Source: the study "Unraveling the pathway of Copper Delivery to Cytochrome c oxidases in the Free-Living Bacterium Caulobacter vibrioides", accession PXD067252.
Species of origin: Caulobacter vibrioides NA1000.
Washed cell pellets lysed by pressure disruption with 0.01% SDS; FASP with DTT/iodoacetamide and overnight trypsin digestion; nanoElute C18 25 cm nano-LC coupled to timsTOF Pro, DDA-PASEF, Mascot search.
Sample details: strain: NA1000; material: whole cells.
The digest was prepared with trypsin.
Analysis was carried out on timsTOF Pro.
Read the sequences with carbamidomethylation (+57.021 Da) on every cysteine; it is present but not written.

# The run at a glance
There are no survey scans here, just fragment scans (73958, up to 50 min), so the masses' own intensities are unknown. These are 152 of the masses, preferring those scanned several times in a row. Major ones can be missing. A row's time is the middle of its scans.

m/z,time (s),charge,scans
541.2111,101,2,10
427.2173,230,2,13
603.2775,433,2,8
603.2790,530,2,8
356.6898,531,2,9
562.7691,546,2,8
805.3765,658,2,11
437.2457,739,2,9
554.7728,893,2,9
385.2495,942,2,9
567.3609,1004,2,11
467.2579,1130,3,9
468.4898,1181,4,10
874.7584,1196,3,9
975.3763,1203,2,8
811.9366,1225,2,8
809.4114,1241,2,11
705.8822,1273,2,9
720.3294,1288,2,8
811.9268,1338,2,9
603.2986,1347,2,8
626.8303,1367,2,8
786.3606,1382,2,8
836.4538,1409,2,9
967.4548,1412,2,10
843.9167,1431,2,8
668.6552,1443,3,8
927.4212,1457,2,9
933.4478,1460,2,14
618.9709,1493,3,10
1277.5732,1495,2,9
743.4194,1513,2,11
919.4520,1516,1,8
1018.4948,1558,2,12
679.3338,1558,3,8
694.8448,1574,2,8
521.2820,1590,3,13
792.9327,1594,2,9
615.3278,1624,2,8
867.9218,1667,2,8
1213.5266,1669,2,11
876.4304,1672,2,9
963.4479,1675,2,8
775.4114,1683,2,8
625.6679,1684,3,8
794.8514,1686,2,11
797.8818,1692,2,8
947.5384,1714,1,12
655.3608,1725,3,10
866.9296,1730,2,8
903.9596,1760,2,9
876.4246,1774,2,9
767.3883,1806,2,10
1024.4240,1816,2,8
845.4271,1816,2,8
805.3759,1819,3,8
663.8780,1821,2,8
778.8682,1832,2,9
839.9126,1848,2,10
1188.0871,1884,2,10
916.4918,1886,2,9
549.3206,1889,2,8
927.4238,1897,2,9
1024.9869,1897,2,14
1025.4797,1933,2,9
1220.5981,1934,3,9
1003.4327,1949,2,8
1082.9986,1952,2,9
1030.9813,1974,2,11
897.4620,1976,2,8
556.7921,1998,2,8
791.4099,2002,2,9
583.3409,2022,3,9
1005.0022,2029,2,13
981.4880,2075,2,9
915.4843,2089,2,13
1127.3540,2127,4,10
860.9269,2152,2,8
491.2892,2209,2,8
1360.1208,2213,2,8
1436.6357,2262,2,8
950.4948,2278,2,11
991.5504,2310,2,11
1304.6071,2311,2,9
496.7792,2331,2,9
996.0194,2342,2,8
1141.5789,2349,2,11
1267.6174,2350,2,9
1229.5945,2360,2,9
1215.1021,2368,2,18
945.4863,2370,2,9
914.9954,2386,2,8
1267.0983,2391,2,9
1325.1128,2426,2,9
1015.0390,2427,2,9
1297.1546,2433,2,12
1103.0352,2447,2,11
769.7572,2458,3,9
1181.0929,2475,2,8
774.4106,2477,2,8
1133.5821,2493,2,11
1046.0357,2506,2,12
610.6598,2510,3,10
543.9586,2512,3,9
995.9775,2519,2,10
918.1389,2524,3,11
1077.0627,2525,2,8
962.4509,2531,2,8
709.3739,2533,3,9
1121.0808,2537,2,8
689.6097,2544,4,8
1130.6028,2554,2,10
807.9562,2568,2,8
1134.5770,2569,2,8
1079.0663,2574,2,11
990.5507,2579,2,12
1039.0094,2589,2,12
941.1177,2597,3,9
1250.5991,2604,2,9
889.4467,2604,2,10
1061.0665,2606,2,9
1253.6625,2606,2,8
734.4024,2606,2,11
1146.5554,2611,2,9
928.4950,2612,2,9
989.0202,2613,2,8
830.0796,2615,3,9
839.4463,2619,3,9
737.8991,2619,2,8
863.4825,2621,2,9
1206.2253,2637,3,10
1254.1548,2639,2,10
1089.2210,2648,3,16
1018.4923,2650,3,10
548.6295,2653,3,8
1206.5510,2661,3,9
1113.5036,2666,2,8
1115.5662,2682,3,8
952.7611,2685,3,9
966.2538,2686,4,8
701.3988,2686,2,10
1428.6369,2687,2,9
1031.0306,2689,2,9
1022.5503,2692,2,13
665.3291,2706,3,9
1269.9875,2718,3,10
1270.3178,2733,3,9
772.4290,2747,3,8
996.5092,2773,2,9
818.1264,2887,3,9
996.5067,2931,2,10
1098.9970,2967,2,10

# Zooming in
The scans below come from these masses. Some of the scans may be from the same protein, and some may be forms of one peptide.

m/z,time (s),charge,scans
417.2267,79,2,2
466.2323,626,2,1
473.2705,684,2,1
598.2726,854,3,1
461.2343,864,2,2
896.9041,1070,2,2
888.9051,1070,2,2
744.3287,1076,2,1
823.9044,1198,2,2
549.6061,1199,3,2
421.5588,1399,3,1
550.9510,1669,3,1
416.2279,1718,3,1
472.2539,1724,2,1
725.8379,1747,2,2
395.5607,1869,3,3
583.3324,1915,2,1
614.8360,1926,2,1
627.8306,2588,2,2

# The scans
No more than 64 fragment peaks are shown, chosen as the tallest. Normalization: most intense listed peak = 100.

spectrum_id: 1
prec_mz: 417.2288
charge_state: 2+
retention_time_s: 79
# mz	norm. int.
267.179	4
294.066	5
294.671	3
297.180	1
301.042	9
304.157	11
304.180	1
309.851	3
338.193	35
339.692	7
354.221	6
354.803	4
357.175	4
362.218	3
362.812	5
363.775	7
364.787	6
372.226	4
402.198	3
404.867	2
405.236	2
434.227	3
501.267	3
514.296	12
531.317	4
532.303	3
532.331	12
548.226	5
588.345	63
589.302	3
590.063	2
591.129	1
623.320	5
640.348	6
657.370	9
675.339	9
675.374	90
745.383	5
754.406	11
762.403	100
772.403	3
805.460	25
Top hit: ASSGKVER - very strong
Peaks accounted for:
- 304.157: y2
- 531.317: y4
- 588.345: y5
- 294.671: y5 2+
- 675.374: y6
- 338.193: y6 2+
- 762.403: y7
- 514.296: y4-NH3
- 657.370: y6-H2O
- 745.383: y7-NH3

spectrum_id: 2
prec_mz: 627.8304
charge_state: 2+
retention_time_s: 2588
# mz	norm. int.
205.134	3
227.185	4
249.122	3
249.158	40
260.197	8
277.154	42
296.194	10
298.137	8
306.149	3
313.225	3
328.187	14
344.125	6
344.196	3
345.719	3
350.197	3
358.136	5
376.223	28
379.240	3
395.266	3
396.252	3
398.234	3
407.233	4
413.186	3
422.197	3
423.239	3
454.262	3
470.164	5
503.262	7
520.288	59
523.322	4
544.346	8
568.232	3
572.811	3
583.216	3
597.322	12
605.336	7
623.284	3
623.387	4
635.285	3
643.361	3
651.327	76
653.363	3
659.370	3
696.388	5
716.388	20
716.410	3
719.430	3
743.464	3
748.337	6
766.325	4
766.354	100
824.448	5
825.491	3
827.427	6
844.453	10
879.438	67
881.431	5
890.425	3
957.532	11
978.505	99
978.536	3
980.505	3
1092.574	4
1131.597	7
Top hit: YLVIDMPFTR - very strong
Peaks accounted for:
- 423.239: y3
- 520.288: y4
- 651.327: y5
- 766.354: y6
- 879.438: y7
- 978.505: y8
- 277.154: b2
- 376.223: b3
- 503.262: y4-NH3
- 748.337: y6-H2O
- 249.158: a2
- 249.122: int. FT
- 328.187: int. VID
- 344.125: int. DMP

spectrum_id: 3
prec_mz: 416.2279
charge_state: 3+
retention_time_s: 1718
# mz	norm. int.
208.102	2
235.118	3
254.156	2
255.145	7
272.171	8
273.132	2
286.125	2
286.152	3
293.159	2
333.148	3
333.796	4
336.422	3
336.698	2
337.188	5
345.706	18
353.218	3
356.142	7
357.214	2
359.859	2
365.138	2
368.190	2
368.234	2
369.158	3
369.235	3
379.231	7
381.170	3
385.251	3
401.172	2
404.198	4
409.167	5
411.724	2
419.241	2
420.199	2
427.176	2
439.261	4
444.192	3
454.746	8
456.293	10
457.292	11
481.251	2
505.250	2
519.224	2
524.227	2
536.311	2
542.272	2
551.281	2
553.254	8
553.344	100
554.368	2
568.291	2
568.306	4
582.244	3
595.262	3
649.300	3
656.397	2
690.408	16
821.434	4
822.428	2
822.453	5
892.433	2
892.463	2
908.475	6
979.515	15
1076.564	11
Top hit: LGPASMHPALPR - very strong
Peaks accounted for:
- 272.171: y2
- 385.251: y3
- 456.293: y4
- 553.344: y5
- 690.408: y6
- 345.706: y6 2+
- 821.434: y7
- 908.475: y8
- 454.746: y8 2+
- 979.515: y9
- 1076.564: y10
- 255.145: y2-NH3
- 368.234: y3-NH3
- 439.261: y4-NH3
- 536.311: y5-NH3
- 337.188: y6-NH3 2+
- 481.251: y9-H2O 2+
- 235.118: int. HP
- 379.231: int. PALP
- 419.241: int. HPAL
- 427.176: int. ASMH
- 524.227: int. PASMH

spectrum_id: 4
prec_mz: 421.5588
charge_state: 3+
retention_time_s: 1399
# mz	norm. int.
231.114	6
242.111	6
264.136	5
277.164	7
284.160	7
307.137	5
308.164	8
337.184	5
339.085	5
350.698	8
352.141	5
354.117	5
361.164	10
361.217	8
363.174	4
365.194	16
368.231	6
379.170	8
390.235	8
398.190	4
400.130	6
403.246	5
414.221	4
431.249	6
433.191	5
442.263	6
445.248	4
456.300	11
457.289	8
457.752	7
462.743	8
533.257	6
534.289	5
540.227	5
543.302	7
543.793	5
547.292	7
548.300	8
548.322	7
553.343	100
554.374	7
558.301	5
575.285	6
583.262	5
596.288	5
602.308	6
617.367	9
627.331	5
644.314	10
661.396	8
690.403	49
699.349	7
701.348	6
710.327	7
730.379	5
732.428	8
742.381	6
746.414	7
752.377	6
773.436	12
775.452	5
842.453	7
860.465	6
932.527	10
Against scan 3, the neutral mass is about 15.99 Da heavier. Recurring here: that scan's y4, y5 and y6. Moved by the same mass, divided by the ion's charge: scan 3's y8 2+ to 462.743.
Top hit: LGPASM(ox)HPALPR - strong
Peaks accounted for:
- 456.300: y4
- 553.343: y5
- 690.403: y6
- 462.743: y8 2+
- 575.285: y11 2+
- 710.327: b7
- 368.231: y3-NH3
- 773.436: y7-CH4SO
- 860.465: y8-CH4SO

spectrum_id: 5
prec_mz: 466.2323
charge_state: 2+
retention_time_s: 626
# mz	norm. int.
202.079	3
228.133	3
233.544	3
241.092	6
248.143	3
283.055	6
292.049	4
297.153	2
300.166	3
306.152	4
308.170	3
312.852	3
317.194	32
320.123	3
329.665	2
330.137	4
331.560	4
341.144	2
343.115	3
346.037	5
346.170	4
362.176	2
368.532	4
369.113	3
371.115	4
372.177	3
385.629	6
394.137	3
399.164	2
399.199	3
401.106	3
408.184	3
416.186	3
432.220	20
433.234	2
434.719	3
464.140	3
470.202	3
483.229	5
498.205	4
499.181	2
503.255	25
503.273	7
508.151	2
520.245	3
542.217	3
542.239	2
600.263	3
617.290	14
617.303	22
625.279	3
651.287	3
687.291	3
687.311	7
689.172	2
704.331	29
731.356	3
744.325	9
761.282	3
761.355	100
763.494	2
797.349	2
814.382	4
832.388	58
Top hit: VAGSNADAAR - very strong
Peaks accounted for:
- 317.194: y3
- 432.220: y4
- 503.255: y5
- 617.303: y6
- 704.331: y7
- 761.355: y8
- 832.388: y9
- 228.133: b3
- 300.166: y3-NH3
- 600.263: y6-NH3
- 687.311: y7-NH3
- 744.325: y8-NH3
- 372.177: y8-H2O 2+
- 814.382: y9-H2O
- 408.184: y9-NH3 2+
- 297.153: b4-H2O

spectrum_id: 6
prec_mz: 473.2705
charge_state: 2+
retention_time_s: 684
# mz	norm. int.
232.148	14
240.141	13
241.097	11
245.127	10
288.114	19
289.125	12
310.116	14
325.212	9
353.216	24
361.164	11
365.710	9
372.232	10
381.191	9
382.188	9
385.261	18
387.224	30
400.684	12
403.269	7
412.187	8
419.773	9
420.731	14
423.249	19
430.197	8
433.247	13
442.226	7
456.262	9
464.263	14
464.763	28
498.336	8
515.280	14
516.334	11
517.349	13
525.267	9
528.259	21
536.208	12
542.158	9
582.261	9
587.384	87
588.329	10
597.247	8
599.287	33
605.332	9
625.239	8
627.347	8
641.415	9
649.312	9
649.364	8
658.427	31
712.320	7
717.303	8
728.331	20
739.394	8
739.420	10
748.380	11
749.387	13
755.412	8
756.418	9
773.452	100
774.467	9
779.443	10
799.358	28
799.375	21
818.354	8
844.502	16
Top hit: TADAALQKK - very strong
Peaks accounted for:
- 403.269: y3
- 587.384: y5
- 658.427: y6
- 773.452: y7
- 387.224: y7 2+
- 844.502: y8
- 288.114: b3
- 430.197: b5
- 756.418: y7-NH3
- 412.187: b5-H2O
- 525.267: b6-H2O
- 464.263: prec-H2O 2+
- 464.763: prec-NH3 2+

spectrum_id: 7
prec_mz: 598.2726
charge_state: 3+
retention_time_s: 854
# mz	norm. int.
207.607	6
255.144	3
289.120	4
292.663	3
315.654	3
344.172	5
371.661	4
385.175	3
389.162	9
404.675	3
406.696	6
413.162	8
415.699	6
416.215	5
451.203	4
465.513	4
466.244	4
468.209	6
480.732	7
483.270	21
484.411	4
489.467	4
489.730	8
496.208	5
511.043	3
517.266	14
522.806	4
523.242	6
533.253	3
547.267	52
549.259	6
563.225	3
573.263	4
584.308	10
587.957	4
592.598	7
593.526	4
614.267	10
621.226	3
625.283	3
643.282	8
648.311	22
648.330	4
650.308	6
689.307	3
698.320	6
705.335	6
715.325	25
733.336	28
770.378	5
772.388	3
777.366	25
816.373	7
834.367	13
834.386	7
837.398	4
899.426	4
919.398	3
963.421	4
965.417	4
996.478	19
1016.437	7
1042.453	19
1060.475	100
Top hit: TDKTDTAPEGETPM(ox)QR - strong
Peaks accounted for:
- 547.267: y4
- 648.311: y5
- 777.366: y6
- 834.386: y7
- 963.421: y8
- 1060.475: y9
- 733.336: b7
- 415.699: b8 2+
- 1016.437: b10
- 573.263: b11 2+
- 483.270: y4-CH4SO
- 315.654: y5-H2O 2+
- 770.378: y7-CH4SO
- 816.373: y7-H2O
- 899.426: y8-CH4SO
- 996.478: y9-CH4SO
- 1042.453: y9-H2O
- 715.325: b7-H2O
- 406.696: b8-H2O 2+
- 592.598: prec-NH3 3+
- 385.175: int. DTAP

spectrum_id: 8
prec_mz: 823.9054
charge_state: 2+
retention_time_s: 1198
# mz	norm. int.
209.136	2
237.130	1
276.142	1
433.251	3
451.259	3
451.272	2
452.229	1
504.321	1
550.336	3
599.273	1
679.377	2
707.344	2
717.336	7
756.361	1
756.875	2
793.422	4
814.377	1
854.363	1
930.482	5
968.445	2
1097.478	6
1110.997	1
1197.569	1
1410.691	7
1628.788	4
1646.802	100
Top hit: HVTLVENHPCEGVR - strong
Peaks accounted for:
- 717.336: y6
- 968.445: y8
- 1097.478: y9
- 1410.691: y12
- 237.130: b2
- 451.272: b4
- 550.336: b5
- 679.377: b6
- 793.422: b7
- 930.482: b8
- 433.251: b4-H2O
- 209.136: a2
- 1646.802: prec

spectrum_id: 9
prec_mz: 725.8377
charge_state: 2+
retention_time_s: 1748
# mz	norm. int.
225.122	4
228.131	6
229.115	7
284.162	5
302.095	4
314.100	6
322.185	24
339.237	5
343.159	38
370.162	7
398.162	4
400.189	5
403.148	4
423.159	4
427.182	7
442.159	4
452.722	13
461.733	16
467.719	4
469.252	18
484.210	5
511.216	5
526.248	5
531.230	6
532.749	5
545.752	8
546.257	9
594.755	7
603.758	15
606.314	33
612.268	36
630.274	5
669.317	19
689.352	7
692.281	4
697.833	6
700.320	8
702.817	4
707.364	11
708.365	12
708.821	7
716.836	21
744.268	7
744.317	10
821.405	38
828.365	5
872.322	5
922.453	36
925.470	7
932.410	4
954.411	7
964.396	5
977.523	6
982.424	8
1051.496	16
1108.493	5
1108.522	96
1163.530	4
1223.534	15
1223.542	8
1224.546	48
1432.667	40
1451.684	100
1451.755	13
Top hit: GGLDGETNTHFFR - very strong
Peaks accounted for:
- 322.185: y2
- 469.252: y3
- 606.314: y4
- 707.364: y5
- 821.405: y6
- 922.453: y7
- 461.733: y7 2+
- 1051.496: y8
- 526.248: y8 2+
- 1108.522: y9
- 1223.542: y10
- 612.268: y10 2+
- 228.131: b3
- 343.159: b4
- 400.189: b5
- 630.274: b7
- 744.317: b8
- 982.424: b10
- 689.352: y5-H2O
- 452.722: y7-H2O 2+
- 545.752: y9-H2O 2+
- 546.257: y9-NH3 2+
- 603.758: y10-NH3 2+
- 511.216: b6-H2O
- 964.396: b10-H2O
- 716.836: prec-H2O 2+
- 403.148: int. DGET

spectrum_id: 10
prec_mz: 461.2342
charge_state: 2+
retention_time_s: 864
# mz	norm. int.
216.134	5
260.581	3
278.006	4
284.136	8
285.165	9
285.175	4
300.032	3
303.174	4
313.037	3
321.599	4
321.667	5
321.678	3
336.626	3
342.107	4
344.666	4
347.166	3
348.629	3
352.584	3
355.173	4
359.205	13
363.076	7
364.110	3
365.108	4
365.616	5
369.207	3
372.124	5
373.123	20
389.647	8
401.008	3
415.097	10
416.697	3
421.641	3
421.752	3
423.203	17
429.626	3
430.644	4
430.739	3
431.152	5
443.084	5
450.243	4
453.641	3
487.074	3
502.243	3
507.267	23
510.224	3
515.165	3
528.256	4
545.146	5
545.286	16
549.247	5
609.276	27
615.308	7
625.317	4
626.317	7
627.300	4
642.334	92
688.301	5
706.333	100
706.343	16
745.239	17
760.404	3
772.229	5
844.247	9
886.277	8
Top hit: SKPWM(ox)TR - strong
Peaks accounted for:
- 423.203: y3
- 609.276: y4
- 706.333: y5
- 216.134: b2
- 359.205: y3-CH4SO
- 545.286: y4-CH4SO
- 642.334: y5-CH4SO
- 344.666: y5-H2O 2+

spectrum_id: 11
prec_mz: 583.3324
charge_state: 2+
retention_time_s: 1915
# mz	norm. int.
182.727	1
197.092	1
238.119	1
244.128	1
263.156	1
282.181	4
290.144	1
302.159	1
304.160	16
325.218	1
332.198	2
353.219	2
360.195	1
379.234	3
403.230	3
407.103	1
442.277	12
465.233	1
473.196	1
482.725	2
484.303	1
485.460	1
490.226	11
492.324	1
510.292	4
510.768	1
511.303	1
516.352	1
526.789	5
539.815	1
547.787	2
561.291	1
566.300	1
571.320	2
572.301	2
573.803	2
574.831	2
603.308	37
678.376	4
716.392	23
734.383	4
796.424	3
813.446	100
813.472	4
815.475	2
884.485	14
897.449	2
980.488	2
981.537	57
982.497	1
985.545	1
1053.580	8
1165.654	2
Top hit: LAPAPIIADER - very strong
Peaks accounted for:
- 304.160: y2
- 490.226: y4
- 603.308: y5
- 302.159: y5 2+
- 716.392: y6
- 813.446: y7
- 884.485: y8
- 981.537: y9
- 526.789: y10 2+
- 282.181: b3
- 353.219: b4
- 473.196: y4-NH3
- 796.424: y7-NH3
- 1165.654: prec
- 379.234: int. PAPI
- 510.292: int. PIIAD

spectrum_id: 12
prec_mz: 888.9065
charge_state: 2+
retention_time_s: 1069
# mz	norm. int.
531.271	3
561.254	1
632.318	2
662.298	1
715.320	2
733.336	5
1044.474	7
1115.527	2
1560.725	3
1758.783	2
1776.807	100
Against scan 7, the neutral mass is about 16.00 Da lighter. Recurring here: scan 7's b7. Moved by the same mass: that scan's y4 to 531.271, y5 to 632.318, y9 to 1044.474.
Top hit: TDKTDTAPEGETPMQR - strong
Peaks accounted for:
- 531.271: y4
- 632.318: y5
- 1044.474: y9
- 1115.527: y10
- 1560.725: y14
- 561.254: b5
- 662.298: b6
- 733.336: b7
- 715.320: b7-H2O
- 1776.807: prec

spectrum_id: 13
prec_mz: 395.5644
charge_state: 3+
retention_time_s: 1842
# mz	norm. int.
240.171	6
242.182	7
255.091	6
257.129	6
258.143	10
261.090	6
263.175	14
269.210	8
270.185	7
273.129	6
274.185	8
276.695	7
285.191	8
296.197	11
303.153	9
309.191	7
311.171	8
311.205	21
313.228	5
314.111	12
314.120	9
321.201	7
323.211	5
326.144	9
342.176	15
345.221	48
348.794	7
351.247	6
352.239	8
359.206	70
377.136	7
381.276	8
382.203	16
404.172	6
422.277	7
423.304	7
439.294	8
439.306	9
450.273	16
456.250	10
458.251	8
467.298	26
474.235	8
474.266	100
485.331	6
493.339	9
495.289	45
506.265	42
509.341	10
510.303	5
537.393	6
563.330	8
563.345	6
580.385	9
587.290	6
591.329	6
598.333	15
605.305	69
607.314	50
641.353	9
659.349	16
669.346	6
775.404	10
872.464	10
Top hit: LKAPGIMEAVR - very strong
Peaks accounted for:
- 274.185: y2
- 345.221: y3
- 474.266: y4
- 605.305: y5
- 303.153: y5 2+
- 775.404: y7
- 872.464: y8
- 242.182: b2
- 313.228: b3
- 467.298: b5
- 580.385: b6
- 456.250: b9 2+
- 587.290: y5-H2O
- 296.197: b3-NH3
- 450.273: b5-NH3
- 563.345: b6-NH3

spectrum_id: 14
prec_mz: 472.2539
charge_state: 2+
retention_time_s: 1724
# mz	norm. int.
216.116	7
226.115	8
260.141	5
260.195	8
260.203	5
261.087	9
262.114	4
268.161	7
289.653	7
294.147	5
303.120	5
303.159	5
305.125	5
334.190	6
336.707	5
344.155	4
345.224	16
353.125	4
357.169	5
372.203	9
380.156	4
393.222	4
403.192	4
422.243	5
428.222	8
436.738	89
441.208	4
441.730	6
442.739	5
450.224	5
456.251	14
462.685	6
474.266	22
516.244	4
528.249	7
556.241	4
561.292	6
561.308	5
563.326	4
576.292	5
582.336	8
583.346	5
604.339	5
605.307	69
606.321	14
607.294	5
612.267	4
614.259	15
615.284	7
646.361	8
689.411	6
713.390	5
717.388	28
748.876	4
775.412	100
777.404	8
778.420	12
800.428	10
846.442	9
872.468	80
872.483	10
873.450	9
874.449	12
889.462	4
Against scan 13, the neutral mass is about 241.18 Da lighter. Recurring here: that scan's y3, y4, y5, y5 2+, y7 and y8. Moved by the same mass: that scan's b5 to 226.115 (b3 here).
Top hit: APGIMEAVR - very strong
Peaks accounted for:
- 345.224: y3
- 474.266: y4
- 605.307: y5
- 303.159: y5 2+
- 775.412: y7
- 872.468: y8
- 436.738: y8 2+
- 226.115: b3
- 456.251: y4-H2O
- 294.147: y5-H2O 2+
- 428.222: y8-NH3 2+
- 528.249: int. PGIME

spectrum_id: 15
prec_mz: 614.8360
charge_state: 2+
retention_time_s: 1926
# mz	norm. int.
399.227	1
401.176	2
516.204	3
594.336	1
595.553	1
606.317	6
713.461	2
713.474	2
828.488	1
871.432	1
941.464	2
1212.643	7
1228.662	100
Top hit: REDDALLGAIR - strong
Peaks accounted for:
- 713.461: y7
- 828.488: y8
- 401.176: b3
- 516.204: b4
- 941.464: b9
- 606.317: prec-NH3 2+
- 1228.662: prec

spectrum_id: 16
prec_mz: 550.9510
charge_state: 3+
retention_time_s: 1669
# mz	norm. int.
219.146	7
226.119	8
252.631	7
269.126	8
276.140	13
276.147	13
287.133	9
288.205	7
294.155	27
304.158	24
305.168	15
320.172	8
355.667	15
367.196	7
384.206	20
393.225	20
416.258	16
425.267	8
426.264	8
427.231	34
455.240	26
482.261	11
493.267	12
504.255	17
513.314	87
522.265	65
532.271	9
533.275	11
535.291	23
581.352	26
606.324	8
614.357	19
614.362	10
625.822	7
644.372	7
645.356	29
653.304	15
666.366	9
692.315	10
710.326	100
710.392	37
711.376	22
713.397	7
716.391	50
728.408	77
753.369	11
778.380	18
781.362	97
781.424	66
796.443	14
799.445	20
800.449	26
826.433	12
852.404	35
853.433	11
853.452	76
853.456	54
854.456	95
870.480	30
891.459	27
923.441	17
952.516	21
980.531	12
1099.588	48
Top hit: HGVVEMGAAANTPQLR - very strong
Peaks accounted for:
- 288.205: y2
- 416.258: y3
- 513.314: y4
- 614.362: y5
- 728.408: y6
- 799.445: y7
- 870.480: y8
- 294.155: b3
- 393.225: b4
- 522.265: b5
- 653.304: b6
- 710.326: b7
- 355.667: b7 2+
- 781.362: b8
- 852.404: b9
- 923.441: b10
- 710.392: y6-H2O
- 711.376: y6-NH3
- 781.424: y7-H2O
- 853.452: y8-NH3
- 427.231: y8-NH3 2+
- 980.531: y10-H2O
- 276.147: b3-H2O
- 504.255: b5-H2O
- 252.631: b5-H2O 2+
- 692.315: b7-H2O
- 753.369: a8
- 226.119: int. PQ
- 269.126: int. ANT-H2O
- 287.133: int. ANT

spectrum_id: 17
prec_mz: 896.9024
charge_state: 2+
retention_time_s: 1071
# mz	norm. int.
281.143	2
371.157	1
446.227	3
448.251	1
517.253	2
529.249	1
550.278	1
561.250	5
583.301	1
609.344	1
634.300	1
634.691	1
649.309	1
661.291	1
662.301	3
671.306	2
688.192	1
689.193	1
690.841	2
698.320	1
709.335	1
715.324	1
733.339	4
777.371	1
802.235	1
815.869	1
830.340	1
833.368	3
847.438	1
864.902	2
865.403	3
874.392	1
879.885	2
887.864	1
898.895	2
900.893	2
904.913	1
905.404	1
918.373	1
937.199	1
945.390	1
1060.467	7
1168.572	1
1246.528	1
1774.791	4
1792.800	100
The same neutral mass as scan 7, in a different charge state, but 4 min later. The peaks in common include that scan's b7, y6 and y9.
Top hit: TDKTDTAPEGETPM(ox)QR - strong
Peaks accounted for:
- 777.371: y6
- 1060.467: y9
- 446.227: b4
- 561.250: b5
- 662.301: b6
- 733.339: b7
- 1246.528: b12
- 715.324: b7-H2O
- 864.902: prec-CH4SO 2+
- 1792.800: prec
- 865.403: prec-CH4SO 2+ M+1

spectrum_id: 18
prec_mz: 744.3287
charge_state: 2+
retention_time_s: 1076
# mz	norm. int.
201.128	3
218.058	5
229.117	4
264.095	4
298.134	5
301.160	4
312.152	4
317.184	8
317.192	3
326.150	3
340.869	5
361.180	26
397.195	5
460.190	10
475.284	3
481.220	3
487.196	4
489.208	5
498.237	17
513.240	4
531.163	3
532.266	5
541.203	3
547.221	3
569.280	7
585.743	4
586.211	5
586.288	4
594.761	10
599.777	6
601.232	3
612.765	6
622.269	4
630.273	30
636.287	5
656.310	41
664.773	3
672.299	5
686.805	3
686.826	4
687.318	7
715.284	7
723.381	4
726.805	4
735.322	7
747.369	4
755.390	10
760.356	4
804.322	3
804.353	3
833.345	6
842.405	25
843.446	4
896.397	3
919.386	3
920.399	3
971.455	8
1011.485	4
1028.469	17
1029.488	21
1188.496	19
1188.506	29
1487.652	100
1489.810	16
Top hit: DLACGESVSAHGER - very strong
Peaks accounted for:
- 361.180: y3
- 498.237: y4
- 569.280: y5
- 656.310: y6
- 755.390: y7
- 842.405: y8
- 971.455: y9
- 1028.469: y10
- 1188.506: y11
- 594.761: y11 2+
- 630.273: y12 2+
- 686.826: y13 2+
- 229.117: b2
- 460.190: b4
- 919.386: b9
- 481.220: y4-NH3
- 585.743: y11-H2O 2+
- 715.284: b7-H2O
- 735.322: prec-H2O 2+
- 1487.652: prec
- 218.058: int. CG

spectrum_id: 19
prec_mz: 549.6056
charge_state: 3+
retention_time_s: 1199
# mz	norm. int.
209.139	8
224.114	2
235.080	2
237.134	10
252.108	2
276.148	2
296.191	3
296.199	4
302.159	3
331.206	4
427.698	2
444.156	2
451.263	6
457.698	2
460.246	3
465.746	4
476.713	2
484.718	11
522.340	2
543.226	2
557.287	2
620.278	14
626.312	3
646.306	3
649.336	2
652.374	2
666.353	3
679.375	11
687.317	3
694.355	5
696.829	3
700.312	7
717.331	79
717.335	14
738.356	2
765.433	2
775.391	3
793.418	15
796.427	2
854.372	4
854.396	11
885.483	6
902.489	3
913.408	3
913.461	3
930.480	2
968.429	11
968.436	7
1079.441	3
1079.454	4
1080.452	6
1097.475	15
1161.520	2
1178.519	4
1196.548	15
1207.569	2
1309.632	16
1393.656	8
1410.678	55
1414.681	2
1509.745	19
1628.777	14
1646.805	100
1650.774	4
Same neutral mass as scan 8, in a different charge state and at about the same time. Recurring here: scan 8's b4, b6, b7, b8, y6, y8, y9 and y12.
Top hit: HVTLVENHPCEGVR - very strong
Peaks accounted for:
- 331.206: y3
- 460.246: y4
- 620.278: y5
- 717.335: y6
- 854.396: y7
- 427.698: y7 2+
- 968.436: y8
- 484.718: y8 2+
- 1097.475: y9
- 1196.548: y10
- 1309.632: y11
- 1410.678: y12
- 1509.745: y13
- 237.134: b2
- 451.263: b4
- 679.375: b6
- 793.418: b7
- 930.480: b8
- 465.746: b8 2+
- 687.317: b12 2+
- 700.312: y6-NH3
- 1079.454: y9-H2O
- 1080.452: y9-NH3
- 1178.519: y10-H2O
- 646.306: y11-H2O 2+
- 1393.656: y12-NH3
- 696.829: y12-H2O 2+
- 913.461: b8-NH3
- 209.139: a2
- 1646.805: prec
- 224.114: int. NH-CO
- 252.108: int. NH
- 444.156: int. PCEG
- 543.226: int. PCEGV

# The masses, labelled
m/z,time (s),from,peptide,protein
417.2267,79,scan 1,ASSGKVER,Uncharacterized protein (A0A0H3C8K8)
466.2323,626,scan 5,VAGSNADAAR,"Type IV secretory pathway, VirB10 channel protein (A0A0H3C993)"
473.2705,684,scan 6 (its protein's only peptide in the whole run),TADAALQKK,Uncharacterized protein (A0A0H3CAX9) (rests on one peptide)
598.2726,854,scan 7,TDKTDTAPEGETPM(ox)QR,Uncharacterized protein (A0A0H3C8K8)
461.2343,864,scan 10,SKPWM(ox)TR,Uncharacterized protein (A0A0H3C8K8)
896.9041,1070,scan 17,TDKTDTAPEGETPM(ox)QR,Uncharacterized protein (A0A0H3C8K8)
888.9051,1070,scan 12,TDKTDTAPEGETPMQR,Uncharacterized protein (A0A0H3C8K8)
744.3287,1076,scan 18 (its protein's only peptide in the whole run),DLACGESVSAHGER,uxaA (rests on one peptide)
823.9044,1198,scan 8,HVTLVENHPCEGVR,"UDP-N-acetylglucosamine 4,6-dehydratase/UDP-D-quinovosamine 4-dehydrogenase (A0A0H3CEK5)"
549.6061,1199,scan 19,HVTLVENHPCEGVR,"UDP-N-acetylglucosamine 4,6-dehydratase/UDP-D-quinovosamine 4-dehydrogenase (A0A0H3CEK5)"
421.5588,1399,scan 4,LGPASM(ox)HPALPR,"UDP-N-acetylglucosamine 4,6-dehydratase/UDP-D-quinovosamine 4-dehydrogenase (A0A0H3CEK5)"
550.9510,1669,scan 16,HGVVEMGAAANTPQLR,"UDP-N-acetylglucosamine 4,6-dehydratase/UDP-D-quinovosamine 4-dehydrogenase (A0A0H3CEK5)"
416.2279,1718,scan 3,LGPASMHPALPR,"UDP-N-acetylglucosamine 4,6-dehydratase/UDP-D-quinovosamine 4-dehydrogenase (A0A0H3CEK5)"
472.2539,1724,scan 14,APGIMEAVR,"UDP-N-acetylglucosamine 4,6-dehydratase/UDP-D-quinovosamine 4-dehydrogenase (A0A0H3CEK5)"
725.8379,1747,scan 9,GGLDGETNTHFFR,"Type IV secretory pathway, VirB10 channel protein (A0A0H3C993)"
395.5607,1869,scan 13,LKAPGIMEAVR,"UDP-N-acetylglucosamine 4,6-dehydratase/UDP-D-quinovosamine 4-dehydrogenase (A0A0H3CEK5)"
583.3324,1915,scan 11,LAPAPIIADER,"UDP-N-acetylglucosamine 4,6-dehydratase/UDP-D-quinovosamine 4-dehydrogenase (A0A0H3CEK5)"
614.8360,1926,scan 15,REDDALLGAIR,Ribosomal-protein-S5-alanine acetyltransferase (A0A0H3CF45)
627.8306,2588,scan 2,YLVIDMPFTR,"UDP-N-acetylglucosamine 4,6-dehydratase/UDP-D-quinovosamine 4-dehydrogenase (A0A0H3CEK5)"

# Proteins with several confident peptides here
- Scans 1, 7, 10, 12 and 17: 3 peptides of Uncharacterized protein (CCNA_01079, A0A0H3C8K8). These scans cover residues 2-17, 35-42 and 52-58 of its 58 residues.
- Scans 2, 3, 4, 8, 11, 13, 14, 16 and 19: 7 peptides of UDP-N-acetylglucosamine 4,6-dehydratase/UDP-D-quinovosamine 4-dehydrogenase (CCNA_03316, A0A0H3CEK5). These scans cover residues 23-32, 132-143, 243-258, 371-384 and 565-586 of its 627 residues.
- Scans 5 and 9: 2 peptides of Type IV secretory pathway, VirB10 channel protein (CCNA_02504, A0A0H3C993). These scans cover residues 180-189 and 289-301 of its 383 residues.